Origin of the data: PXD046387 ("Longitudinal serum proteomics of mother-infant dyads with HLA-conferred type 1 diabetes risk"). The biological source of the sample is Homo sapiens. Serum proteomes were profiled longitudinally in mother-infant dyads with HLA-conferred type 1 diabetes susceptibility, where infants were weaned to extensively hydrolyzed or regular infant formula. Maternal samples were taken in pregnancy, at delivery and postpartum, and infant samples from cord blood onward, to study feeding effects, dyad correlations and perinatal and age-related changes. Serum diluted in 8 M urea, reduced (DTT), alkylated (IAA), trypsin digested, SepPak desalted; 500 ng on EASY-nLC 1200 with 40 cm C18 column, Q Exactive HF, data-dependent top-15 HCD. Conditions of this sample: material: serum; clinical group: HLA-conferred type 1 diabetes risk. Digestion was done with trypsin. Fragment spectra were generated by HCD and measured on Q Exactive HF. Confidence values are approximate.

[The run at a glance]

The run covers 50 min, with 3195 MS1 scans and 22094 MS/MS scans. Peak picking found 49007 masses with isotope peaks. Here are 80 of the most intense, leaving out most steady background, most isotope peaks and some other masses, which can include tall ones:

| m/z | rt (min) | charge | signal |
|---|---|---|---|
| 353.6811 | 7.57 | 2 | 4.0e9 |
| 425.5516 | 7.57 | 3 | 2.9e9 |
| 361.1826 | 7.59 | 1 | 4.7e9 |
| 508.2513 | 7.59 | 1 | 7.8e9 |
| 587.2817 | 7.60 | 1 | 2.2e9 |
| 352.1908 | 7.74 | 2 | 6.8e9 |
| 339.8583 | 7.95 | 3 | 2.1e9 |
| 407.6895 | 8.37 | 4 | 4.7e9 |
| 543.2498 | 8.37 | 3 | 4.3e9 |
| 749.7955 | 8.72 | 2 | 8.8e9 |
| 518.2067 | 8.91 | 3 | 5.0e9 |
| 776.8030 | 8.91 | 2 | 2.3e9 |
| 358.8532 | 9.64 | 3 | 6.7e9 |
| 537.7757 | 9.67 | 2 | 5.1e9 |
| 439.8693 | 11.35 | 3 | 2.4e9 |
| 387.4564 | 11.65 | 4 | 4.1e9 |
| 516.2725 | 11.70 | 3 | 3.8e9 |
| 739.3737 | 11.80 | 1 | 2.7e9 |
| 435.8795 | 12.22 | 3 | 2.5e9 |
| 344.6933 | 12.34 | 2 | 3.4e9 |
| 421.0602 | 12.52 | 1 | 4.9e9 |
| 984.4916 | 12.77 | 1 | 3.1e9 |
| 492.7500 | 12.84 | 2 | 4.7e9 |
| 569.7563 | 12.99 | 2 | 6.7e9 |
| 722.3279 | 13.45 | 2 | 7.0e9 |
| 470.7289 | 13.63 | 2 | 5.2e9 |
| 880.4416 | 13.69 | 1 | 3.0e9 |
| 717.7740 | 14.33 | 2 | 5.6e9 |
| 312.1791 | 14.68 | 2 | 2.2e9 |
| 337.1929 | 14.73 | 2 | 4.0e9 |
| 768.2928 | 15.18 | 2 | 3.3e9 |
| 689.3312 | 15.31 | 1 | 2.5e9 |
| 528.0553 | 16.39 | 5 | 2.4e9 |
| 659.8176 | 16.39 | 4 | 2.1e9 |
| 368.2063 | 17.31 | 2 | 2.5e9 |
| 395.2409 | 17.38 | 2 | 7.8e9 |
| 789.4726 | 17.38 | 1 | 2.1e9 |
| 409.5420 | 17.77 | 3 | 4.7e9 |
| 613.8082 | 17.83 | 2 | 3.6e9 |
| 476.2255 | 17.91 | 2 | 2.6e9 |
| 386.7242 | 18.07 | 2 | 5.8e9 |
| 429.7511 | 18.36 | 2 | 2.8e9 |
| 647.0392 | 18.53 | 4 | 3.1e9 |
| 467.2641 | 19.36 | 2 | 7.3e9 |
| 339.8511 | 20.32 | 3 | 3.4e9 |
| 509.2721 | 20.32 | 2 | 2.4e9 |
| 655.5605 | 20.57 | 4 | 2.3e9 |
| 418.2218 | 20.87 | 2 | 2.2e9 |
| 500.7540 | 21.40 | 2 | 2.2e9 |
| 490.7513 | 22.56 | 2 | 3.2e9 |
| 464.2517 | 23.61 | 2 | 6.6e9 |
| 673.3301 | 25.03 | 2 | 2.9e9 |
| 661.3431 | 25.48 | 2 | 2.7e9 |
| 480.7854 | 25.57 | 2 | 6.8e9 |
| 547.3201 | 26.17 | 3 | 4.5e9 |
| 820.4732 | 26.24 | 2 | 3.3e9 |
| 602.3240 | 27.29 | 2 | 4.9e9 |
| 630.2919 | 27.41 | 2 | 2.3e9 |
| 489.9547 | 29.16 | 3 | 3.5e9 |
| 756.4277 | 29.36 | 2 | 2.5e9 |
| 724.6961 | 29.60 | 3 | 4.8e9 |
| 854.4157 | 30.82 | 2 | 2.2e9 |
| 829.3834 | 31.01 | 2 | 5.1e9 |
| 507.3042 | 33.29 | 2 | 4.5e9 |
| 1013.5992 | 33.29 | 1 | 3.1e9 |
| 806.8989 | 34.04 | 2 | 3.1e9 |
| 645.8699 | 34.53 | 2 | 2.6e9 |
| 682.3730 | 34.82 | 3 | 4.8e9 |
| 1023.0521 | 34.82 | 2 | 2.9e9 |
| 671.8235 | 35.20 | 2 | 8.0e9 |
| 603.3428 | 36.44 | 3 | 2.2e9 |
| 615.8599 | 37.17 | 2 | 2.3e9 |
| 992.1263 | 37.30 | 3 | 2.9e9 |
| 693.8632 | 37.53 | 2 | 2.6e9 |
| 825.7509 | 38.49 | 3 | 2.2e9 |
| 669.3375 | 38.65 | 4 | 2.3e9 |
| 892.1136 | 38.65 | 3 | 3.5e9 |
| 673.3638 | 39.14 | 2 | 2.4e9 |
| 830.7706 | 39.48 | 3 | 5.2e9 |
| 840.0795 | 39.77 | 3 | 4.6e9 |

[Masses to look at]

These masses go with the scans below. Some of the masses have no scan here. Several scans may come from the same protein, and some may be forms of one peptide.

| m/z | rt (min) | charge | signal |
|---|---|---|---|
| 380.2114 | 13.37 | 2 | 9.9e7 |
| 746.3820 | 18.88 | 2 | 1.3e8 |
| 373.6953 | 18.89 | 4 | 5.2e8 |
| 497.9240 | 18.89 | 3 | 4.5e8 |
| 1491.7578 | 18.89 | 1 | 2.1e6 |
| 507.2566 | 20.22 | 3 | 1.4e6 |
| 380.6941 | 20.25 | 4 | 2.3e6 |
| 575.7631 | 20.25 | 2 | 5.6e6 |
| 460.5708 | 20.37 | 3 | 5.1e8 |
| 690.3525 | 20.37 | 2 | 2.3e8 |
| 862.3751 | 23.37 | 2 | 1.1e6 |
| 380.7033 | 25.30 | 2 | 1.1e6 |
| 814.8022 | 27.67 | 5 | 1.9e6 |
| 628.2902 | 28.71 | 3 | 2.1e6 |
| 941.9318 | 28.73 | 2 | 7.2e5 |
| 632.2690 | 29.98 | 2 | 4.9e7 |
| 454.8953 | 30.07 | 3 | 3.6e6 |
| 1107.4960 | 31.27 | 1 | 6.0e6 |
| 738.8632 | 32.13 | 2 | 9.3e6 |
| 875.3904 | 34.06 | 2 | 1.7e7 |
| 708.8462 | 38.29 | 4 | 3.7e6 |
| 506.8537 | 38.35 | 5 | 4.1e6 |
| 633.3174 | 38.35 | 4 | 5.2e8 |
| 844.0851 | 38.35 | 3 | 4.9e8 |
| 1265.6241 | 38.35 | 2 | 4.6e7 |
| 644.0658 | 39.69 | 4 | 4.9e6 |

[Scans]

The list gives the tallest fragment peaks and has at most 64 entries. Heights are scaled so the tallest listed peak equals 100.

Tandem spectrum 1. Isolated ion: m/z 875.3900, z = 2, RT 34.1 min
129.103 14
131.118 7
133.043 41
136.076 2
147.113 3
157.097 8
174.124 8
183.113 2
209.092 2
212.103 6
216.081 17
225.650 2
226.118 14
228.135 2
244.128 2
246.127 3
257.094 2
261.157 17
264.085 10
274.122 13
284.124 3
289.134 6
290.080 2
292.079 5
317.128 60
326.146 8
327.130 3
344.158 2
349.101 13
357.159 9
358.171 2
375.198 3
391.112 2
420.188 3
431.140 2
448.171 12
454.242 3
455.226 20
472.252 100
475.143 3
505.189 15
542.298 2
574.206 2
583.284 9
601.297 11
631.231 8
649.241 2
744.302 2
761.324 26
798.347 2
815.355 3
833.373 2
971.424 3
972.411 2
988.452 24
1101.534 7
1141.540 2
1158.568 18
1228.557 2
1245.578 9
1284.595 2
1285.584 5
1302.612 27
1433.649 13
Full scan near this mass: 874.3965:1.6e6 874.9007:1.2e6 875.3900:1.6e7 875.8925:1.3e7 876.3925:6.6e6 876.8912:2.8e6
Peptide: [+43.0058]-LC[+57.0215]MGSGLNLC[+57.0215]EPNNK
Match confidence: highly likely
Protein: Serotransferrin (TF, P02787)
What each peak is:
129.103 14 a1+
131.118 7 n/a
133.043 41 imm C(cam)
136.076 2 n/a
147.113 3 y1+
157.097 8 b1+
174.124 8 n/a
183.113 2 n/a
209.092 2 n/a
212.103 6 internal PN
216.081 17 n/a
225.650 2 n/a
226.118 14 n/a
228.135 2 internal LN
244.128 2 y2-NH3+
246.127 3 internal LC[+57.0215]-CO
257.094 2 n/a
261.157 17 y2+
264.085 10 internal C[+57.0215]M-CO
274.122 13 internal LC[+57.0215]
284.124 3 n/a
289.134 6 a2+
290.080 2 internal C[+57.0215]E
292.079 5 internal C[+57.0215]M
317.128 60 b2+
326.146 8 internal PNN
327.130 3 n/a
344.158 2 n/a
349.101 13 internal C[+57.0215]MG
357.159 9 n/a
358.171 2 y3-NH3+
375.198 3 y3+
391.112 2 n/a
420.188 3 n/a
431.140 2 n/a
448.171 12 b3+
454.242 3 y4-H2O+
455.226 20 y4-NH3+
472.252 100 y4+
475.143 3 n/a
505.189 15 b4+
542.298 2 n/a
574.206 2 b5-H2O+
583.284 9 y5-H2O+
601.297 11 y5+
631.231 8 b6-H2O+
649.241 2 b6+
744.302 2 n/a
761.324 26 y6+
798.347 2 n/a
815.355 3 n/a
833.373 2 n/a
971.424 3 y8-NH3+
972.411 2 n/a
988.452 24 y8+
1101.534 7 y9+
1141.540 2 y10-NH3+
1158.568 18 y10+
1228.557 2 y11-NH3+
1245.578 9 y11+
1284.595 2 y12-H2O+
1285.584 5 y12-NH3+
1302.612 27 y12+
1433.649 13 y13+

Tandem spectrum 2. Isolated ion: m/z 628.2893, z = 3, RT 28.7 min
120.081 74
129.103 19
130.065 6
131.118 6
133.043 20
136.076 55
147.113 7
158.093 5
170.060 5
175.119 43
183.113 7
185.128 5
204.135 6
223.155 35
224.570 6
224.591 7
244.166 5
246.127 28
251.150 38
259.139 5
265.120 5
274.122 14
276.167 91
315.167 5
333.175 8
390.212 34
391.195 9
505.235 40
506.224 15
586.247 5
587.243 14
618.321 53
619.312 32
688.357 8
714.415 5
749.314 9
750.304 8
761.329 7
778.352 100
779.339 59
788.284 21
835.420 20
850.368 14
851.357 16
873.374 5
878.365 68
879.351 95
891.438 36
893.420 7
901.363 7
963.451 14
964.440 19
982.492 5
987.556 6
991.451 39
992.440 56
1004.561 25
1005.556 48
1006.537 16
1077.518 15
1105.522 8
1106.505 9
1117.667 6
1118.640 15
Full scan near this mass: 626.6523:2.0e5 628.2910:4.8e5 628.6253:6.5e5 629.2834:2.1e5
Peptide: ADRDQ[+0.9840]YELLC[+57.0215]LDNTR
Match confidence: highly likely
Protein: Serotransferrin (TF, P02787)
What each peak is:
120.081 74 n/a
129.103 19 n/a
130.065 6 n/a
131.118 6 n/a
133.043 20 imm C(cam)
136.076 55 imm Y
147.113 7 n/a
158.093 5 y1-NH3+
170.060 5 n/a
175.119 43 y1+
183.113 7 n/a
185.128 5 n/a
204.135 6 n/a
223.155 35 n/a
224.570 6 n/a
224.591 7 n/a
244.166 5 n/a
246.127 28 internal LC[+57.0215]-CO
251.150 38 n/a
259.139 5 y2-NH3+
265.120 5 n/a
274.122 14 internal LC[+57.0215]
276.167 91 y2+
315.167 5 n/a
333.175 8 n/a
390.212 34 y3+
391.195 9 n/a
505.235 40 y4+
506.224 15 n/a
586.247 5 n/a
587.243 14 b5+
618.321 53 y5+
619.312 32 n/a
688.357 8 n/a
714.415 5 n/a
749.314 9 n/a
750.304 8 b6+
761.329 7 y6-NH3+
778.352 100 y6+
779.339 59 n/a
788.284 21 n/a
835.420 20 n/a
850.368 14 n/a
851.357 16 a7+
873.374 5 n/a
878.365 68 n/a
879.351 95 b7+
891.438 36 y7+
893.420 7 n/a
901.363 7 n/a
963.451 14 n/a
964.440 19 a8+
982.492 5 n/a
987.556 6 n/a
991.451 39 n/a
992.440 56 b8+
1004.561 25 n/a
1005.556 48 n/a
1006.537 16 n/a
1077.518 15 a9+
1105.522 8 b9+
1106.505 9 n/a
1117.667 6 n/a
1118.640 15 n/a

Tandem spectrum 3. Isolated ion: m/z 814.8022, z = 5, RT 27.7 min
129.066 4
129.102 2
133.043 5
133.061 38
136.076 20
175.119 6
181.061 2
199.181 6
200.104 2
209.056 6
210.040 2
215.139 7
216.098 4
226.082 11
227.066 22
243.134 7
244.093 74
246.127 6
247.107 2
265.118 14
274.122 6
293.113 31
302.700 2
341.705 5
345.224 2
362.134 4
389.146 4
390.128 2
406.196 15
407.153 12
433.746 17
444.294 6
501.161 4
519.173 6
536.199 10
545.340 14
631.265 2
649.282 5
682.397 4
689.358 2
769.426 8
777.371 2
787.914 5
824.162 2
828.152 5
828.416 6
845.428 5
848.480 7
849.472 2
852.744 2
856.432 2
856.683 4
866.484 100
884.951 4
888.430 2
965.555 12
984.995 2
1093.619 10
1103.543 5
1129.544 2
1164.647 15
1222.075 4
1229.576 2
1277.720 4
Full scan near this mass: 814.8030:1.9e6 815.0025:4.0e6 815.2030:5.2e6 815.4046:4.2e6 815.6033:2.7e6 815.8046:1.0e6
Peptide: DQYELLC[+57.0215]LDNTRKPVDEYKDC[+57.0215]HLAQVPSHTVVAR
Match confidence: almost certain
Protein: Serotransferrin (TF, P02787)
What each peak is:
129.066 4 n/a
129.102 2 n/a
133.043 5 imm C(cam)
133.061 38 n/a
136.076 20 imm Y
175.119 6 y1+
181.061 2 n/a
199.181 6 n/a
200.104 2 internal AQ
209.056 6 n/a
210.040 2 n/a
215.139 7 internal EL-CO
216.098 4 a2+
226.082 11 b2-H2O+
227.066 22 b2-NH3+
243.134 7 internal EL
244.093 74 b2+
246.127 6 internal LC[+57.0215]-CO
247.107 2 n/a
265.118 14 internal YE-CO
274.122 6 internal LC[+57.0215]
293.113 31 internal YE
302.700 2 n/a
341.705 5 y6++
345.224 2 y3+
362.134 4 n/a
389.146 4 b3-H2O+
390.128 2 b3-NH3+
406.196 15 internal YEL
407.153 12 b3+
433.746 17 y8++
444.294 6 y4+
501.161 4 n/a
519.173 6 b4-NH3+
536.199 10 b4+
545.340 14 y5+
631.265 2 b5-H2O+
649.282 5 b5+
682.397 4 y6+
689.358 2 n/a
769.426 8 y7+
777.371 2 n/a
787.914 5 y14++
824.162 2 n/a
828.152 5 n/a
828.416 6 n/a
845.428 5 y15++
848.480 7 y8-H2O+
849.472 2 n/a
852.744 2 n/a
856.432 2 n/a
856.683 4 n/a
866.484 100 y8+
884.951 4 n/a
888.430 2 n/a
965.555 12 y9+
984.995 2 n/a
1093.619 10 y10+
1103.543 5 y28+++
1129.544 2 n/a
1164.647 15 y11+
1222.075 4 n/a
1229.576 2 n/a
1277.720 4 y12+

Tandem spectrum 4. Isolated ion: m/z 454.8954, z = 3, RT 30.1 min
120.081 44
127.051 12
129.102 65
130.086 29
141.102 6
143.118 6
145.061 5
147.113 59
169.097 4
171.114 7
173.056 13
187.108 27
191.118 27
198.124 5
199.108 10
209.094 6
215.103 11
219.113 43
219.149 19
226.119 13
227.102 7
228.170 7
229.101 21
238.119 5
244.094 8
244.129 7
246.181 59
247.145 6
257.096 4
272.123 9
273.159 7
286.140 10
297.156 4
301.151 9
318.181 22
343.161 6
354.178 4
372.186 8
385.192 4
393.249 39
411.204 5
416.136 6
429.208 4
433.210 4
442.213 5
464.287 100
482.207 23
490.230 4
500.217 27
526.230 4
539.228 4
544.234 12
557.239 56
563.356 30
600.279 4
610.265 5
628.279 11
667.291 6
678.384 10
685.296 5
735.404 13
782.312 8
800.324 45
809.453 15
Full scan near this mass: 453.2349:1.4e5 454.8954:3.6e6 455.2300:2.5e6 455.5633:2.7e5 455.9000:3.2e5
Peptide: C[+39.9949]LKDGAGDVAFVK
Match confidence: more likely than not
Protein: Serotransferrin (TF, P02787), if the peptide is right
What each peak is:
120.081 44 imm F
127.051 12 n/a
129.102 65 y1-H2O+
130.086 29 y1-NH3+
141.102 6 n/a
143.118 6 internal VA-CO
145.061 5 internal DG-CO
147.113 59 y1+
169.097 4 n/a
171.114 7 internal VA
173.056 13 internal DG
187.108 27 internal DV-CO
191.118 27 internal AF-CO
198.124 5 n/a
199.108 10 n/a
209.094 6 n/a
215.103 11 internal DV
219.113 43 internal AF
219.149 19 internal FV-CO
226.119 13 n/a
227.102 7 n/a
228.170 7 y2-H2O+
229.101 21 a2+
238.119 5 n/a
244.094 8 internal DGA
244.129 7 internal KD
246.181 59 y2+
247.145 6 internal FV
257.096 4 b2+
272.123 9 internal GDV
273.159 7 n/a
286.140 10 internal DVA
297.156 4 n/a
301.151 9 internal KDG
318.181 22 internal VAF
343.161 6 internal AGDV
354.178 4 n/a
372.186 8 internal KDGA
385.192 4 b3+
393.249 39 y3+
411.204 5 n/a
416.136 6 n/a
429.208 4 n/a
433.210 4 internal DVAF
442.213 5 n/a
464.287 100 y4+
482.207 23 b4-H2O+
490.230 4 n/a
500.217 27 b4+
526.230 4 n/a
539.228 4 b5-H2O+
544.234 12 n/a
557.239 56 b5+
563.356 30 y5+
600.279 4 b12-NH3++
610.265 5 b6-H2O+
628.279 11 b6+
667.291 6 b7-H2O+
678.384 10 y6+
685.296 5 b7+
735.404 13 y7+
782.312 8 b8-H2O+
800.324 45 b8+
809.453 15 n/a

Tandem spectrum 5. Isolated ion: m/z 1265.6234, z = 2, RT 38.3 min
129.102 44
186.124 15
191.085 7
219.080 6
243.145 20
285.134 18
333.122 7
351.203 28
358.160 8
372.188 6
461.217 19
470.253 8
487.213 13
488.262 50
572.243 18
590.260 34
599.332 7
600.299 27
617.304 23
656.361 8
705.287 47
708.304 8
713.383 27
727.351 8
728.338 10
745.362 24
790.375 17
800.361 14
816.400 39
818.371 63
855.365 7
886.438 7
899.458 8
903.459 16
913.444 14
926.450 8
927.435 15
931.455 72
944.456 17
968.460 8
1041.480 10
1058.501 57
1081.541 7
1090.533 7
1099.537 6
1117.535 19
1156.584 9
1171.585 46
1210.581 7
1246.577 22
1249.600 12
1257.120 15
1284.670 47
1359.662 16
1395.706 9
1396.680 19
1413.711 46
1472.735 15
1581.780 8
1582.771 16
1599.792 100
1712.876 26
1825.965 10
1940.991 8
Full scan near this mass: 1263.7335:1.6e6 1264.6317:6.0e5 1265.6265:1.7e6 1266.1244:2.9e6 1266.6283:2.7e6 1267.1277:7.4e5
Peptide: SMGGKEDLIWELLNQAQEHFGK
Match confidence: almost certain
Protein: Serotransferrin (TF, P02787)
What each peak is:
129.102 44 y1-H2O+
186.124 15 y2-H2O+
191.085 7 a2+
219.080 6 b2+
243.145 20 internal GGK
285.134 18 internal HF
333.122 7 b4+
351.203 28 y3+
358.160 8 internal EDL
372.188 6 internal GGKE
461.217 19 b5+
470.253 8 y4-H2O+
487.213 13 n/a
488.262 50 y4+
572.243 18 n/a
590.260 34 b6+
599.332 7 n/a
600.299 27 n/a
617.304 23 y5+
656.361 8 n/a
705.287 47 b7+
708.304 8 n/a
713.383 27 n/a
727.351 8 y6-H2O+
728.338 10 y6-NH3+
745.362 24 y6+
790.375 17 a8+
800.361 14 b8-H2O+
816.400 39 y7+
818.371 63 b8+
855.365 7 n/a
886.438 7 n/a
899.458 8 n/a
903.459 16 a9+
913.444 14 b9-H2O+
926.450 8 y8-H2O+
927.435 15 y8-NH3+
931.455 72 b9+
944.456 17 y8+
968.460 8 n/a
1041.480 10 y9-NH3+
1058.501 57 y9+
1081.541 7 n/a
1090.533 7 b19++
1099.537 6 n/a
1117.535 19 b10+
1156.584 9 y20++
1171.585 46 y10+
1210.581 7 n/a
1246.577 22 b11+
1249.600 12 n/a
1257.120 15 precursor-NH3++
1284.670 47 y11+
1359.662 16 b12+
1395.706 9 y12-H2O+
1396.680 19 y12-NH3+
1413.711 46 y12+
1472.735 15 b13+
1581.780 8 y13-H2O+
1582.771 16 y13-NH3+
1599.792 100 y13+
1712.876 26 y14+
1825.965 10 y15+
1940.991 8 y16+

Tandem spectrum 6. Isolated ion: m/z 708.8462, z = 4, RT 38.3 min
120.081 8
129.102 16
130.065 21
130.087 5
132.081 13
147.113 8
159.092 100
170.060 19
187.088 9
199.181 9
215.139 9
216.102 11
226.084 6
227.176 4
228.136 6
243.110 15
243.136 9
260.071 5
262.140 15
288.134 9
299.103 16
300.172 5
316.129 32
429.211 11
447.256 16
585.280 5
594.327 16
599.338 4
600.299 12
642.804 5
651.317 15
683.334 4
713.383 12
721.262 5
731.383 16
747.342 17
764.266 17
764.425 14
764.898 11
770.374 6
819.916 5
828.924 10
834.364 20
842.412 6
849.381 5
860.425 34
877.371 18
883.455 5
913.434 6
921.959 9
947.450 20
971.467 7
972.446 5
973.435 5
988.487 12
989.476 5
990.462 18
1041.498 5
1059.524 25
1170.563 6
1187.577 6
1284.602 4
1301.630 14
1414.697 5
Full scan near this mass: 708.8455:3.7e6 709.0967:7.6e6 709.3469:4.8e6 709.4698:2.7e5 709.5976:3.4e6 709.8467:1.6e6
Peptide: [+43.0058]-SM[+15.9949]GGKEDLIWELLNQAQEHFGKDK
Match confidence: highly likely
Protein: Serotransferrin (TF, P02787)
What each peak is:
120.081 8 imm F
129.102 16 y1-H2O+
130.065 21 n/a
130.087 5 y1-NH3+
132.081 13 n/a
147.113 8 y1+
159.092 100 imm W
170.060 19 n/a
187.088 9 n/a
199.181 9 internal LI-CO
215.139 9 internal EL-CO
216.102 11 n/a
226.084 6 n/a
227.176 4 internal LI
228.136 6 internal LN
243.110 15 internal NQ
243.136 9 internal EL
260.071 5 b2-H2O+
262.140 15 y2+
288.134 9 n/a
299.103 16 n/a
300.172 5 internal IW
316.129 32 b6-H2O++
429.211 11 internal IWE
447.256 16 y4+
585.280 5 y10-H2O++
594.327 16 y5+
599.338 4 n/a
600.299 12 n/a
642.804 5 y11-NH3++
651.317 15 y11++
683.334 4 n/a
713.383 12 y6-H2O+
721.262 5 n/a
731.383 16 y6+
747.342 17 n/a
764.266 17 n/a
764.425 14 n/a
764.898 11 n/a
770.374 6 n/a
819.916 5 y14-H2O++
828.924 10 y14++
834.364 20 n/a
842.412 6 y7-H2O+
849.381 5 a8+
860.425 34 y7+
877.371 18 b8+
883.455 5 n/a
913.434 6 y15-NH3++
921.959 9 y15++
947.450 20 n/a
971.467 7 y8-NH3+
972.446 5 b9-H2O+
973.435 5 b9-NH3+
988.487 12 y8+
989.476 5 n/a
990.462 18 b9+
1041.498 5 y9-H2O+
1059.524 25 y9+
1170.563 6 y10-NH3+
1187.577 6 y10+
1284.602 4 y11-NH3+
1301.630 14 y11+
1414.697 5 y12+

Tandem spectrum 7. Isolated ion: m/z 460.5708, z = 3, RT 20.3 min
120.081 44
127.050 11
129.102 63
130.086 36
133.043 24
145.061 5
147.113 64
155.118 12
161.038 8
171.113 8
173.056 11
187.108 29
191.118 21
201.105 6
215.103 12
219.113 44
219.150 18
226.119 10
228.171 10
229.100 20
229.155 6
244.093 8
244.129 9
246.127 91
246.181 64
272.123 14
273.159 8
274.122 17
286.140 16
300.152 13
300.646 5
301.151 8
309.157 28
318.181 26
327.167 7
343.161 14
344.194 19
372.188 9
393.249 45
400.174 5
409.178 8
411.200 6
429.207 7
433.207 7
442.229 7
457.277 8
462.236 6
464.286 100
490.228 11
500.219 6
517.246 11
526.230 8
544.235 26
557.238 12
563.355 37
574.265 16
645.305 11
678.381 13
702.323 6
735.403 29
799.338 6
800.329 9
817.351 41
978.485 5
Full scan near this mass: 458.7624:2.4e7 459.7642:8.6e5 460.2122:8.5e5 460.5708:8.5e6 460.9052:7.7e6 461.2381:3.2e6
Peptide: C[+57.0215]LKDGAGDVAFVK
Match confidence: almost certain
Protein: Serotransferrin (TF, P02787)
What each peak is:
120.081 44 imm F
127.050 11 n/a
129.102 63 y1-H2O+
130.086 36 y1-NH3+
133.043 24 a1+
145.061 5 internal DG-CO
147.113 64 y1+
155.118 12 n/a
161.038 8 n/a
171.113 8 internal VA
173.056 11 internal DG
187.108 29 internal DV-CO
191.118 21 internal AF-CO
201.105 6 n/a
215.103 12 internal DV
219.113 44 internal AF
219.150 18 n/a
226.119 10 n/a
228.171 10 y2-H2O+
229.100 20 n/a
229.155 6 y2-NH3+
244.093 8 internal DGA
244.129 9 internal KD
246.127 91 a2+
246.181 64 y2+
272.123 14 internal GDV
273.159 8 n/a
274.122 17 b2+
286.140 16 internal DVA
300.152 13 n/a
300.646 5 n/a
301.151 8 internal KDG
309.157 28 n/a
318.181 26 internal VAF
327.167 7 n/a
343.161 14 internal AGDV
344.194 19 n/a
372.188 9 internal KDGA
393.249 45 y3+
400.174 5 b8-H2O++
409.178 8 b8++
411.200 6 n/a
429.207 7 n/a
433.207 7 internal DVAF
442.229 7 n/a
457.277 8 n/a
462.236 6 n/a
464.286 100 y4+
490.228 11 n/a
500.219 6 b4-NH3+
517.246 11 b4+
526.230 8 n/a
544.235 26 n/a
557.238 12 b5-NH3+
563.355 37 y5+
574.265 16 b5+
645.305 11 b6+
678.381 13 y6+
702.323 6 b7+
735.403 29 y7+
799.338 6 b8-H2O+
800.329 9 b8-NH3+
817.351 41 b8+
978.485 5 y10+

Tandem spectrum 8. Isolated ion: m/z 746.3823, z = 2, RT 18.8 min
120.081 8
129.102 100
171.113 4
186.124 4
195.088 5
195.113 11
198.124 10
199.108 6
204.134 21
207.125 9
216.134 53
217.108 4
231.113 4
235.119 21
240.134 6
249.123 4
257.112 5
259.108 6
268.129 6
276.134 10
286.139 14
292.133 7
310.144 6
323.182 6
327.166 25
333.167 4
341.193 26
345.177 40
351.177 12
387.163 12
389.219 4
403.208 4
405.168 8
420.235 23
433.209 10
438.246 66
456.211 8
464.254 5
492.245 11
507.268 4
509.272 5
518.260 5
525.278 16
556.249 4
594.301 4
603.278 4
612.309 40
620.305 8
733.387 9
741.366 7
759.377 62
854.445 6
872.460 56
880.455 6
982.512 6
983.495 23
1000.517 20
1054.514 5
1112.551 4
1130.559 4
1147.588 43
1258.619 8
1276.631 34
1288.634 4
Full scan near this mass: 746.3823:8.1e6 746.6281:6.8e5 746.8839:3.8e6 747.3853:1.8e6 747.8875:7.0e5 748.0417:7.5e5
Peptide: SKEFQLFSSPHGK
Match confidence: almost certain
Protein: Serotransferrin (TF, P02787)
What each peak is:
120.081 8 imm F
129.102 100 y1-H2O+
171.113 4 n/a
186.124 4 y2-H2O+
195.088 5 internal HG
195.113 11 n/a
198.124 10 b2-H2O+
199.108 6 b2-NH3+
204.134 21 y2+
207.125 9 internal PH-CO
216.134 53 b2+
217.108 4 n/a
231.113 4 n/a
235.119 21 internal PH
240.134 6 n/a
249.123 4 n/a
257.112 5 n/a
259.108 6 n/a
268.129 6 n/a
276.134 10 internal FQ
286.139 14 n/a
292.133 7 n/a
310.144 6 n/a
323.182 6 y3-H2O+
327.166 25 b3-H2O+
333.167 4 n/a
341.193 26 y3+
345.177 40 b3+
351.177 12 n/a
387.163 12 n/a
389.219 4 internal FQL
403.208 4 n/a
405.168 8 n/a
420.235 23 y4-H2O+
433.209 10 n/a
438.246 66 y4+
456.211 8 n/a
464.254 5 n/a
492.245 11 b4+
507.268 4 y5-H2O+
509.272 5 n/a
518.260 5 internal EFQL
525.278 16 y5+
556.249 4 n/a
594.301 4 y6-H2O+
603.278 4 b5-NH3+
612.309 40 y6+
620.305 8 b5+
733.387 9 b6+
741.366 7 y7-H2O+
759.377 62 y7+
854.445 6 y8-H2O+
872.460 56 y8+
880.455 6 b7+
982.512 6 y9-H2O+
983.495 23 y9-NH3+
1000.517 20 y9+
1054.514 5 b9+
1112.551 4 n/a
1130.559 4 y10-NH3+
1147.588 43 y10+
1258.619 8 y11-H2O+
1276.631 34 y11+
1288.634 4 b11+

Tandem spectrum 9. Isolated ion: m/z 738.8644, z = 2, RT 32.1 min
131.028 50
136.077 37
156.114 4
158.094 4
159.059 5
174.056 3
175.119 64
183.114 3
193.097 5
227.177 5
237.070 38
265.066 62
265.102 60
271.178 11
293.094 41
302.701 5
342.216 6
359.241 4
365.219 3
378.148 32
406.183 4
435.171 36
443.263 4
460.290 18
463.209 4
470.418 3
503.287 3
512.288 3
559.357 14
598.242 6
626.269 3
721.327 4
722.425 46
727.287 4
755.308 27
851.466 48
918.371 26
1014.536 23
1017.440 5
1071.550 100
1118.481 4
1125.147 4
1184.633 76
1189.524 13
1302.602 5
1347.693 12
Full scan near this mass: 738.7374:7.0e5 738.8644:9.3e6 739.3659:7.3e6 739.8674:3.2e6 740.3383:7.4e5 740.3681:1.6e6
Peptide: no reliable match

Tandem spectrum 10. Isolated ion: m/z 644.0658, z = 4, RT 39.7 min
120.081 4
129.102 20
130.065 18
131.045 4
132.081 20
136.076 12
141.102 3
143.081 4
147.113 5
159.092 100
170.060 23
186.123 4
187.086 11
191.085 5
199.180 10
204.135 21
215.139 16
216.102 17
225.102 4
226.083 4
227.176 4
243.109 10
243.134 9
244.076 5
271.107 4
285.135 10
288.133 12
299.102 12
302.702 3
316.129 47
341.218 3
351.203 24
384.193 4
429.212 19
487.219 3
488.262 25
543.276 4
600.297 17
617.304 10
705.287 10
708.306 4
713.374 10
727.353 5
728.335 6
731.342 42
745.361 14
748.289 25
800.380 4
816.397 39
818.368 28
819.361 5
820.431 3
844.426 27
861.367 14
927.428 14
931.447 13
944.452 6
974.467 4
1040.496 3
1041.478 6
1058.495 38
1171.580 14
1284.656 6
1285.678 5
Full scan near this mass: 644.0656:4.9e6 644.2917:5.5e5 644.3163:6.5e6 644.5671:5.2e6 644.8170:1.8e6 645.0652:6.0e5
Relative to scan 5, the neutral mass is about 43.00 Da heavier. The peaks in common include scan 5's y4+, y5+, y6+, y7+, y8+, y9+, y10+ and y11+. Moved by the same mass: that scan's b7+ to 748.289, b8+ to 861.367, b9+ to 974.467.
Peptide: [+43.0058]-SMGGKEDLIWELLNQAQEHFGK
Match confidence: highly likely
Protein: Serotransferrin (TF, P02787)
What each peak is:
120.081 4 imm F
129.102 20 y1-H2O+
130.065 18 n/a
131.045 4 b1+
132.081 20 n/a
136.076 12 n/a
141.102 3 n/a
143.081 4 n/a
147.113 5 y1+
159.092 100 imm W
170.060 23 n/a
186.123 4 y2-H2O+
187.086 11 n/a
191.085 5 n/a
199.180 10 internal LI-CO
204.135 21 y2+
215.139 16 internal EL-CO
216.102 17 n/a
225.102 4 n/a
226.083 4 n/a
227.176 4 internal LI
243.109 10 internal NQ
243.134 9 internal EL
244.076 5 b2-H2O+
271.107 4 n/a
285.135 10 internal HF
288.133 12 internal WE-CO
299.102 12 n/a
302.702 3 n/a
316.129 47 internal WE
341.218 3 internal LLN
351.203 24 y3+
384.193 4 n/a
429.212 19 internal IWE
487.219 3 n/a
488.262 25 y4+
543.276 4 n/a
600.297 17 n/a
617.304 10 y5+
705.287 10 n/a
708.306 4 n/a
713.374 10 n/a
727.353 5 y6-H2O+
728.335 6 y6-NH3+
731.342 42 n/a
745.361 14 y6+
748.289 25 b7+
800.380 4 n/a
816.397 39 y7+
818.368 28 n/a
819.361 5 n/a
820.431 3 n/a
844.426 27 n/a
861.367 14 b8+
927.428 14 y8-NH3+
931.447 13 n/a
944.452 6 y8+
974.467 4 b9+
1040.496 3 y9-H2O+
1041.478 6 y9-NH3+
1058.495 38 y9+
1171.580 14 y10+
1284.656 6 y11+
1285.678 5 n/a

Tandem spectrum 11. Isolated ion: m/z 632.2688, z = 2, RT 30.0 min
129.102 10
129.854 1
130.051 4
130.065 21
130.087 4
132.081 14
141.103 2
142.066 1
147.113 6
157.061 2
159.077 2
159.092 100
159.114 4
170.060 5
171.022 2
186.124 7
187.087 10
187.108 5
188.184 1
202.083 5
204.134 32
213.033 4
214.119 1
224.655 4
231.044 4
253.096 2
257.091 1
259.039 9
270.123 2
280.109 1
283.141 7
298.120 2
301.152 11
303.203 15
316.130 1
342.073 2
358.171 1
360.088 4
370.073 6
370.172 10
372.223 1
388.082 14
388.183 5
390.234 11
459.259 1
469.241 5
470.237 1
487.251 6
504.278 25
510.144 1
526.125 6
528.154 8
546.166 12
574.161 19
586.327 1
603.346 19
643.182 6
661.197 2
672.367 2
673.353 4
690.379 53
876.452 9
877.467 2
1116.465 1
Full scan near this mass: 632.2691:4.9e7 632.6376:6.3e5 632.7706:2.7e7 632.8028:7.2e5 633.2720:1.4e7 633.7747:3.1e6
Peptide: C[+39.9949]DEWSVNSVGK
Match confidence: more likely than not
Protein: Serotransferrin (TF, P02787), if the peptide is right
What each peak is:
129.102 10 y1-H2O+
129.854 1 n/a
130.051 4 n/a
130.065 21 n/a
130.087 4 y1-NH3+
132.081 14 n/a
141.103 2 n/a
142.066 1 n/a
147.113 6 y1+
157.061 2 n/a
159.077 2 n/a
159.092 100 imm W
159.114 4 n/a
170.060 5 n/a
171.022 2 n/a
186.124 7 y2-H2O+
187.087 10 n/a
187.108 5 y2-NH3+
188.184 1 n/a
202.083 5 internal NS
204.134 32 y2+
213.033 4 n/a
214.119 1 internal VN
224.655 4 n/a
231.044 4 a2+
253.096 2 n/a
257.091 1 n/a
259.039 9 b2+
270.123 2 n/a
280.109 1 n/a
283.141 7 internal SVN-H2O
298.120 2 internal EW-H2O
301.152 11 internal SVN
303.203 15 y3+
316.130 1 internal EW
342.073 2 n/a
358.171 1 internal NSVG
360.088 4 a3+
370.073 6 b3-H2O+
370.172 10 n/a
372.223 1 y4-H2O+
388.082 14 b3+
388.183 5 internal SVNS
390.234 11 y4+
459.259 1 n/a
469.241 5 n/a
470.237 1 n/a
487.251 6 y5-NH3+
504.278 25 y5+
510.144 1 n/a
526.125 6 n/a
528.154 8 n/a
546.166 12 a4+
574.161 19 b4+
586.327 1 n/a
603.346 19 y6+
643.182 6 b5-H2O+
661.197 2 b5+
672.367 2 y7-H2O+
673.353 4 y7-NH3+
690.379 53 y7+
876.452 9 y8+
877.467 2 n/a
1116.465 1 n/a

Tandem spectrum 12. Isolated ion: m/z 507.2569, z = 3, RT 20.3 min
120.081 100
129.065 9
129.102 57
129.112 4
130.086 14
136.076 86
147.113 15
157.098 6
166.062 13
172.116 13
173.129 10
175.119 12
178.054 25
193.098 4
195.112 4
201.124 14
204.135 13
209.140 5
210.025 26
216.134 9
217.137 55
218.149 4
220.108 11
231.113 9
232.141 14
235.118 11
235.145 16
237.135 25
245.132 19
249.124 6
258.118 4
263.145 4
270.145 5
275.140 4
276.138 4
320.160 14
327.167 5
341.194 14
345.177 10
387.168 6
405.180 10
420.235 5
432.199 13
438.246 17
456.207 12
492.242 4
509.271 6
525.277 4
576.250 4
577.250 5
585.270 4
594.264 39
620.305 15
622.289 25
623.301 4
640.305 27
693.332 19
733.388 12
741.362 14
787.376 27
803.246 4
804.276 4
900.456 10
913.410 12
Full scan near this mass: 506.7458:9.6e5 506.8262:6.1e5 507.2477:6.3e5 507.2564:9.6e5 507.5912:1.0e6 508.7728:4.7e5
Against scan 8, the neutral mass is about 28.00 Da heavier. Recurring here: that scan's b3+, b4+, b5+, b6+, y2+, y3+, y4+ and y5+. Moved by the same mass: that scan's y6+ to 640.305, y7+ to 787.376, y8+ to 900.456.
Peptide: SKEFQLFS[+27.9949]SPHGK
Match confidence: highly likely
Protein: Serotransferrin (TF, P02787)
What each peak is:
120.081 100 imm F
129.065 9 n/a
129.102 57 y1-H2O+
129.112 4 n/a
130.086 14 y1-NH3+
136.076 86 n/a
147.113 15 y1+
157.098 6 n/a
166.062 13 n/a
172.116 13 n/a
173.129 10 n/a
175.119 12 n/a
178.054 25 n/a
193.098 4 n/a
195.112 4 n/a
201.124 14 n/a
204.135 13 y2+
209.140 5 n/a
210.025 26 n/a
216.134 9 b2+
217.137 55 n/a
218.149 4 n/a
220.108 11 n/a
231.113 9 n/a
232.141 14 n/a
235.118 11 n/a
235.145 16 n/a
237.135 25 n/a
245.132 19 n/a
249.124 6 n/a
258.118 4 n/a
263.145 4 y5++
270.145 5 n/a
275.140 4 n/a
276.138 4 n/a
320.160 14 n/a
327.167 5 b3-H2O+
341.194 14 y3+
345.177 10 b3+
387.168 6 internal EFQ-H2O
405.180 10 internal EFQ
420.235 5 y4-H2O+
432.199 13 n/a
438.246 17 y4+
456.207 12 n/a
492.242 4 b4+
509.271 6 n/a
525.277 4 y5+
576.250 4 n/a
577.250 5 n/a
585.270 4 n/a
594.264 39 n/a
620.305 15 b5+
622.289 25 y6-H2O+
623.301 4 n/a
640.305 27 y6+
693.332 19 n/a
733.388 12 b6+
741.362 14 n/a
787.376 27 y7+
803.246 4 n/a
804.276 4 n/a
900.456 10 y8+
913.410 12 n/a

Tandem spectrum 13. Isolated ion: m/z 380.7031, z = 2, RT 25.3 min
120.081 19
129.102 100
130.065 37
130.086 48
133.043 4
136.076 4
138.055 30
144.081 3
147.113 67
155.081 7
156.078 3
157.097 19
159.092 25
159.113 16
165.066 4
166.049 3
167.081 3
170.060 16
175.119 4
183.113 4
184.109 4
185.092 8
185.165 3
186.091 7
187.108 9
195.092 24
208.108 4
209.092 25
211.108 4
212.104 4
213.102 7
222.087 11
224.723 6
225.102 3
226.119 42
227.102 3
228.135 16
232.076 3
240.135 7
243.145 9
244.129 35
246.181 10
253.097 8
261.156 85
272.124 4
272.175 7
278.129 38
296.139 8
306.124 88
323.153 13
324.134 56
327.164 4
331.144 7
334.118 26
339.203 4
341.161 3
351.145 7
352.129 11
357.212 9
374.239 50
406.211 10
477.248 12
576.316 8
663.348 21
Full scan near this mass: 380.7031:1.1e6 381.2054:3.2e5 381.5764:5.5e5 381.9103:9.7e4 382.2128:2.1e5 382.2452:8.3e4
Peptide: PSVAC[+57.0215]VK
Match confidence: almost certain
Protein: Serotransferrin (TF, P02787)
What each peak is:
120.081 19 n/a
129.102 100 y1-H2O+
130.065 37 n/a
130.086 48 y1-NH3+
133.043 4 imm C(cam)
136.076 4 n/a
138.055 30 n/a
144.081 3 n/a
147.113 67 y1+
155.081 7 n/a
156.078 3 n/a
157.097 19 a2+
159.092 25 n/a
159.113 16 n/a
165.066 4 n/a
166.049 3 n/a
167.081 3 b2-H2O+
170.060 16 n/a
175.119 4 n/a
183.113 4 n/a
184.109 4 n/a
185.092 8 b2+
185.165 3 n/a
186.091 7 n/a
187.108 9 n/a
195.092 24 n/a
208.108 4 n/a
209.092 25 n/a
211.108 4 n/a
212.104 4 n/a
213.102 7 n/a
222.087 11 n/a
224.723 6 n/a
225.102 3 n/a
226.119 42 n/a
227.102 3 n/a
228.135 16 n/a
232.076 3 n/a
240.135 7 n/a
243.145 9 n/a
244.129 35 n/a
246.181 10 y2+
253.097 8 n/a
261.156 85 n/a
272.124 4 n/a
272.175 7 n/a
278.129 38 n/a
296.139 8 n/a
306.124 88 n/a
323.153 13 n/a
324.134 56 n/a
327.164 4 n/a
331.144 7 n/a
334.118 26 n/a
339.203 4 n/a
341.161 3 n/a
351.145 7 n/a
352.129 11 n/a
357.212 9 n/a
374.239 50 n/a
406.211 10 y3+
477.248 12 y4+
576.316 8 y5+
663.348 21 y6+

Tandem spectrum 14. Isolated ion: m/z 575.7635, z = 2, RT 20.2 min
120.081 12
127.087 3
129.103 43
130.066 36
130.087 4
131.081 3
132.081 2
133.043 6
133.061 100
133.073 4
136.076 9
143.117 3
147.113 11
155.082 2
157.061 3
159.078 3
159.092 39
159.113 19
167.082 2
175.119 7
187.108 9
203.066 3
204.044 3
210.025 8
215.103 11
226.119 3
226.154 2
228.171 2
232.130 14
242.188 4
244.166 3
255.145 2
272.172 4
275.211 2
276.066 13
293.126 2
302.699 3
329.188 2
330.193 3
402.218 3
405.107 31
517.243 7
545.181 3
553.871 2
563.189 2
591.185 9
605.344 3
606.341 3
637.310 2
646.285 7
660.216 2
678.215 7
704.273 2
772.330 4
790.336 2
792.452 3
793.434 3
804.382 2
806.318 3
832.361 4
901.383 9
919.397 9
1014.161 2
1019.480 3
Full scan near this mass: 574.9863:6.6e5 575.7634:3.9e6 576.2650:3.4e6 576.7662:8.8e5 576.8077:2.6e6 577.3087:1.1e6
Peptide: LKC[+57.0215]DEWSVN
Match confidence: almost certain
Protein: Serotransferrin (TF, P02787)
What each peak is:
120.081 12 n/a
127.087 3 n/a
129.103 43 n/a
130.066 36 n/a
130.087 4 n/a
131.081 3 n/a
132.081 2 n/a
133.043 6 imm C(cam)
133.061 100 y1+
133.073 4 n/a
136.076 9 n/a
143.117 3 n/a
147.113 11 n/a
155.082 2 n/a
157.061 3 n/a
159.078 3 n/a
159.092 39 imm W
159.113 19 n/a
167.082 2 n/a
175.119 7 n/a
187.108 9 n/a
203.066 3 n/a
204.044 3 n/a
210.025 8 n/a
215.103 11 y2-NH3+
226.119 3 n/a
226.154 2 n/a
228.171 2 n/a
232.130 14 y2+
242.188 4 b2+
244.166 3 n/a
255.145 2 n/a
272.172 4 n/a
275.211 2 n/a
276.066 13 n/a
293.126 2 n/a
302.699 3 n/a
329.188 2 n/a
330.193 3 n/a
402.218 3 b3+
405.107 31 internal C[+57.0215]DE
517.243 7 b4+
545.181 3 n/a
553.871 2 n/a
563.189 2 n/a
591.185 9 internal C[+57.0215]DEW
605.344 3 n/a
606.341 3 n/a
637.310 2 n/a
646.285 7 b5+
660.216 2 n/a
678.215 7 n/a
704.273 2 n/a
772.330 4 n/a
790.336 2 n/a
792.452 3 n/a
793.434 3 n/a
804.382 2 n/a
806.318 3 n/a
832.361 4 b6+
901.383 9 b7-H2O+
919.397 9 b7+
1014.161 2 n/a
1019.480 3 n/a

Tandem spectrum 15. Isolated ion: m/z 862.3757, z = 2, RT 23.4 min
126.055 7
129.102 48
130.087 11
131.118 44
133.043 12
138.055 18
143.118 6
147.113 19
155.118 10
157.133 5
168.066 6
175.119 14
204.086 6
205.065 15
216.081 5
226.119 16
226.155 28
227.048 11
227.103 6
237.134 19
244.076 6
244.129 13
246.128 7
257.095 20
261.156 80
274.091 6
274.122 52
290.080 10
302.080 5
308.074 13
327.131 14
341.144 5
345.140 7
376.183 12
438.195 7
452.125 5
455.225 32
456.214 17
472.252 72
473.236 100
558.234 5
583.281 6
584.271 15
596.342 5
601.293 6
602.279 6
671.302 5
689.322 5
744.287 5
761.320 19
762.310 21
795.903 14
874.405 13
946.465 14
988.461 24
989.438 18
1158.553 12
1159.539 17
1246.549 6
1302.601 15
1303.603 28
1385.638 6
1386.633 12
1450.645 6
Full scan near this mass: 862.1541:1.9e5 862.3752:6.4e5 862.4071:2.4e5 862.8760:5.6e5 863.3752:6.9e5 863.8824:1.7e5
Peptide: LC[+57.0215]M[+15.9949]GSGLNLC[+57.0215]EPN[+0.9840]NK
Match confidence: about even
Alternative assignments: LC[+57.0215]M[+15.9949]GSGLN[+0.9840]LC[+57.0215]EPNNK (about even)
The fragments leave the site open.
Protein: Serotransferrin (TF, P02787)
What each peak is under the best match:
126.055 7 n/a
129.102 48 y1-H2O+
130.087 11 y1-NH3+
131.118 44 n/a
133.043 12 imm C(cam)
138.055 18 n/a
143.118 6 n/a
147.113 19 y1+
155.118 10 n/a
157.133 5 n/a
168.066 6 n/a
175.119 14 n/a
204.086 6 n/a
205.065 15 internal M[+15.9949]G
216.081 5 n/a
226.119 16 n/a
226.155 28 n/a
227.048 11 n/a
227.103 6 internal EP
237.134 19 n/a
244.076 6 n/a
244.129 13 y2-NH3+
246.128 7 a2+
257.095 20 n/a
261.156 80 y2+
274.091 6 n/a
274.122 52 b2+
290.080 10 internal C[+57.0215]E
302.080 5 n/a
308.074 13 internal C[+57.0215]M[+15.9949]
327.131 14 internal PN[+0.9840]N
341.144 5 n/a
345.140 7 n/a
376.183 12 y3+
438.195 7 n/a
452.125 5 internal C[+57.0215]M[+15.9949]GS
455.225 32 y4-H2O+
456.214 17 y4-NH3+
472.252 72 n/a
473.236 100 y4+
558.234 5 b6-CH4SO+
583.281 6 n/a
584.271 15 y5-H2O+
596.342 5 n/a
601.293 6 n/a
602.279 6 y5+
671.302 5 n/a
689.322 5 n/a
744.287 5 n/a
761.320 19 n/a
762.310 21 y6+
795.903 14 n/a
874.405 13 n/a
946.465 14 n/a
988.461 24 n/a
989.438 18 y8+
1158.553 12 n/a
1159.539 17 y10+
1246.549 6 n/a
1302.601 15 n/a
1303.603 28 y12+
1385.638 6 n/a
1386.633 12 y13-CH4SO+
1450.645 6 n/a

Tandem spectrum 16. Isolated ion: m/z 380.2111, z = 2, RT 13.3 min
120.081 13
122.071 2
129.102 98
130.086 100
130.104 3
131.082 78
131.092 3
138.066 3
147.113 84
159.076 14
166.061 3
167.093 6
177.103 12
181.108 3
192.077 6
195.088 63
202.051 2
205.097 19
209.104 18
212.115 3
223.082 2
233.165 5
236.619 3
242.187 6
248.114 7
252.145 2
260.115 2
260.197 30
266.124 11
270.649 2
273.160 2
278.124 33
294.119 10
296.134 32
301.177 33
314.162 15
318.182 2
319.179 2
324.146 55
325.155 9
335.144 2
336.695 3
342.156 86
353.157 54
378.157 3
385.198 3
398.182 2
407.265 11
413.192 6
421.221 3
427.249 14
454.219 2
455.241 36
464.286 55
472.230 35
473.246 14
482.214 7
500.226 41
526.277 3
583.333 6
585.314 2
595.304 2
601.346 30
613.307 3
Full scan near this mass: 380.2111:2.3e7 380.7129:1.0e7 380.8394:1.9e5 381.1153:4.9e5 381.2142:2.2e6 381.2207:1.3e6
Peptide: SAHGFLK
Match confidence: almost certain
Protein: Serotransferrin (TF, P02787)
What each peak is:
120.081 13 imm F
122.071 2 n/a
129.102 98 y1-H2O+
130.086 100 y1-NH3+
130.104 3 y1-H2O+ M+1
131.082 78 a2+
131.092 3 n/a
138.066 3 n/a
147.113 84 y1+
159.076 14 b2+
166.061 3 n/a
167.093 6 internal HG-CO
177.103 12 internal GF-CO
181.108 3 internal AH-CO
192.077 6 n/a
195.088 63 internal HG
202.051 2 n/a
205.097 19 internal GF
209.104 18 internal AH
212.115 3 n/a
223.082 2 n/a
233.165 5 n/a
236.619 3 n/a
242.187 6 y2-H2O+
248.114 7 n/a
252.145 2 n/a
260.115 2 n/a
260.197 30 y2+
266.124 11 internal AHG
270.649 2 n/a
273.160 2 n/a
278.124 33 b3-H2O+
294.119 10 n/a
296.134 32 b3+
301.177 33 y5++
314.162 15 n/a
318.182 2 internal GFL
319.179 2 n/a
324.146 55 n/a
325.155 9 n/a
335.144 2 b4-H2O+
336.695 3 y6++
342.156 86 internal HGF
353.157 54 b4+
378.157 3 n/a
385.198 3 n/a
398.182 2 n/a
407.265 11 y3+
413.192 6 internal AHGF
421.221 3 n/a
427.249 14 n/a
454.219 2 n/a
455.241 36 internal HGFL
464.286 55 y4+
472.230 35 a5+
473.246 14 n/a
482.214 7 b5-H2O+
500.226 41 b5+
526.277 3 n/a
583.333 6 n/a
585.314 2 a6+
595.304 2 b6-H2O+
601.346 30 y5+
613.307 3 b6+

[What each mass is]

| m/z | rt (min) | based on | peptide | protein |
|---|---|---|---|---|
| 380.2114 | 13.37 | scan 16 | SAHGFLK | TF |
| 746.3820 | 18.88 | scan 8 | SKEFQLFSSPHGK | TF |
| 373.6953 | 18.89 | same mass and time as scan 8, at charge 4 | SKEFQLFSSPHGK | TF |
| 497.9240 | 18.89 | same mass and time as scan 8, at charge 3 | SKEFQLFSSPHGK | TF |
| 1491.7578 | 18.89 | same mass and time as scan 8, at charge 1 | SKEFQLFSSPHGK | TF |
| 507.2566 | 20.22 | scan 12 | SKEFQLFS[+27.9949]SPHGK | TF |
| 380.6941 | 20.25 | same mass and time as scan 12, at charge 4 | SKEFQLFS[+27.9949]SPHGK | TF |
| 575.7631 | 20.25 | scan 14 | LKC[+57.0215]DEWSVN | TF |
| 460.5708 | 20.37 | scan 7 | C[+57.0215]LKDGAGDVAFVK | TF |
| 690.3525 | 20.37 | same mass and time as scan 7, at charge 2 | C[+57.0215]LKDGAGDVAFVK | TF |
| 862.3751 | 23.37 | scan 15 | LC[+57.0215]M[+15.9949]GSGLNLC[+57.0215]EPN[+0.9840]NK (site uncertain) | TF |
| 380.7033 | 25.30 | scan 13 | PSVAC[+57.0215]VK | TF |
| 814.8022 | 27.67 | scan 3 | DQYELLC[+57.0215]LDNTRKPVDEYKDC[+57.0215]HLAQVPSHTVVAR | TF |
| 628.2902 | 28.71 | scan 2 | ADRDQ[+0.9840]YELLC[+57.0215]LDNTR | TF |
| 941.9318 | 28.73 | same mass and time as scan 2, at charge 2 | ADRDQ[+0.9840]YELLC[+57.0215]LDNTR | TF |
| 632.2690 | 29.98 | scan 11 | C[+39.9949]DEWSVNSVGK (uncertain) | TF, if the peptide is right |
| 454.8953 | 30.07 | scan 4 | C[+39.9949]LKDGAGDVAFVK (uncertain) | TF, if the peptide is right |
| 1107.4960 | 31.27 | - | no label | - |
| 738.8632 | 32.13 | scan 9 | no label | - |
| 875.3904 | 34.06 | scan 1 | [+43.0058]-LC[+57.0215]MGSGLNLC[+57.0215]EPNNK | TF |
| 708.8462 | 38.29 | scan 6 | [+43.0058]-SM[+15.9949]GGKEDLIWELLNQAQEHFGKDK | TF |
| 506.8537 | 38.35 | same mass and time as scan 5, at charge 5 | SMGGKEDLIWELLNQAQEHFGK | TF |
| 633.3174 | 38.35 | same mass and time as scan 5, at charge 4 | SMGGKEDLIWELLNQAQEHFGK | TF |
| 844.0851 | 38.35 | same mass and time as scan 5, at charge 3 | SMGGKEDLIWELLNQAQEHFGK | TF |
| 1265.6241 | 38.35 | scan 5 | SMGGKEDLIWELLNQAQEHFGK | TF |
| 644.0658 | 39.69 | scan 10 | [+43.0058]-SMGGKEDLIWELLNQAQEHFGK | TF |

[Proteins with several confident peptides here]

- Scans 1, 2, 3, 5, 6, 7, 8, 10, 12, 13, 14, 15 and 16: 10 peptides of Serotransferrin (TF, P02787). These scans cover residues 54-60, 213-225, 237-310, 317-323, 372-380 and 516-530 of its 698 residues. Scans 4 and 11 may belong here too.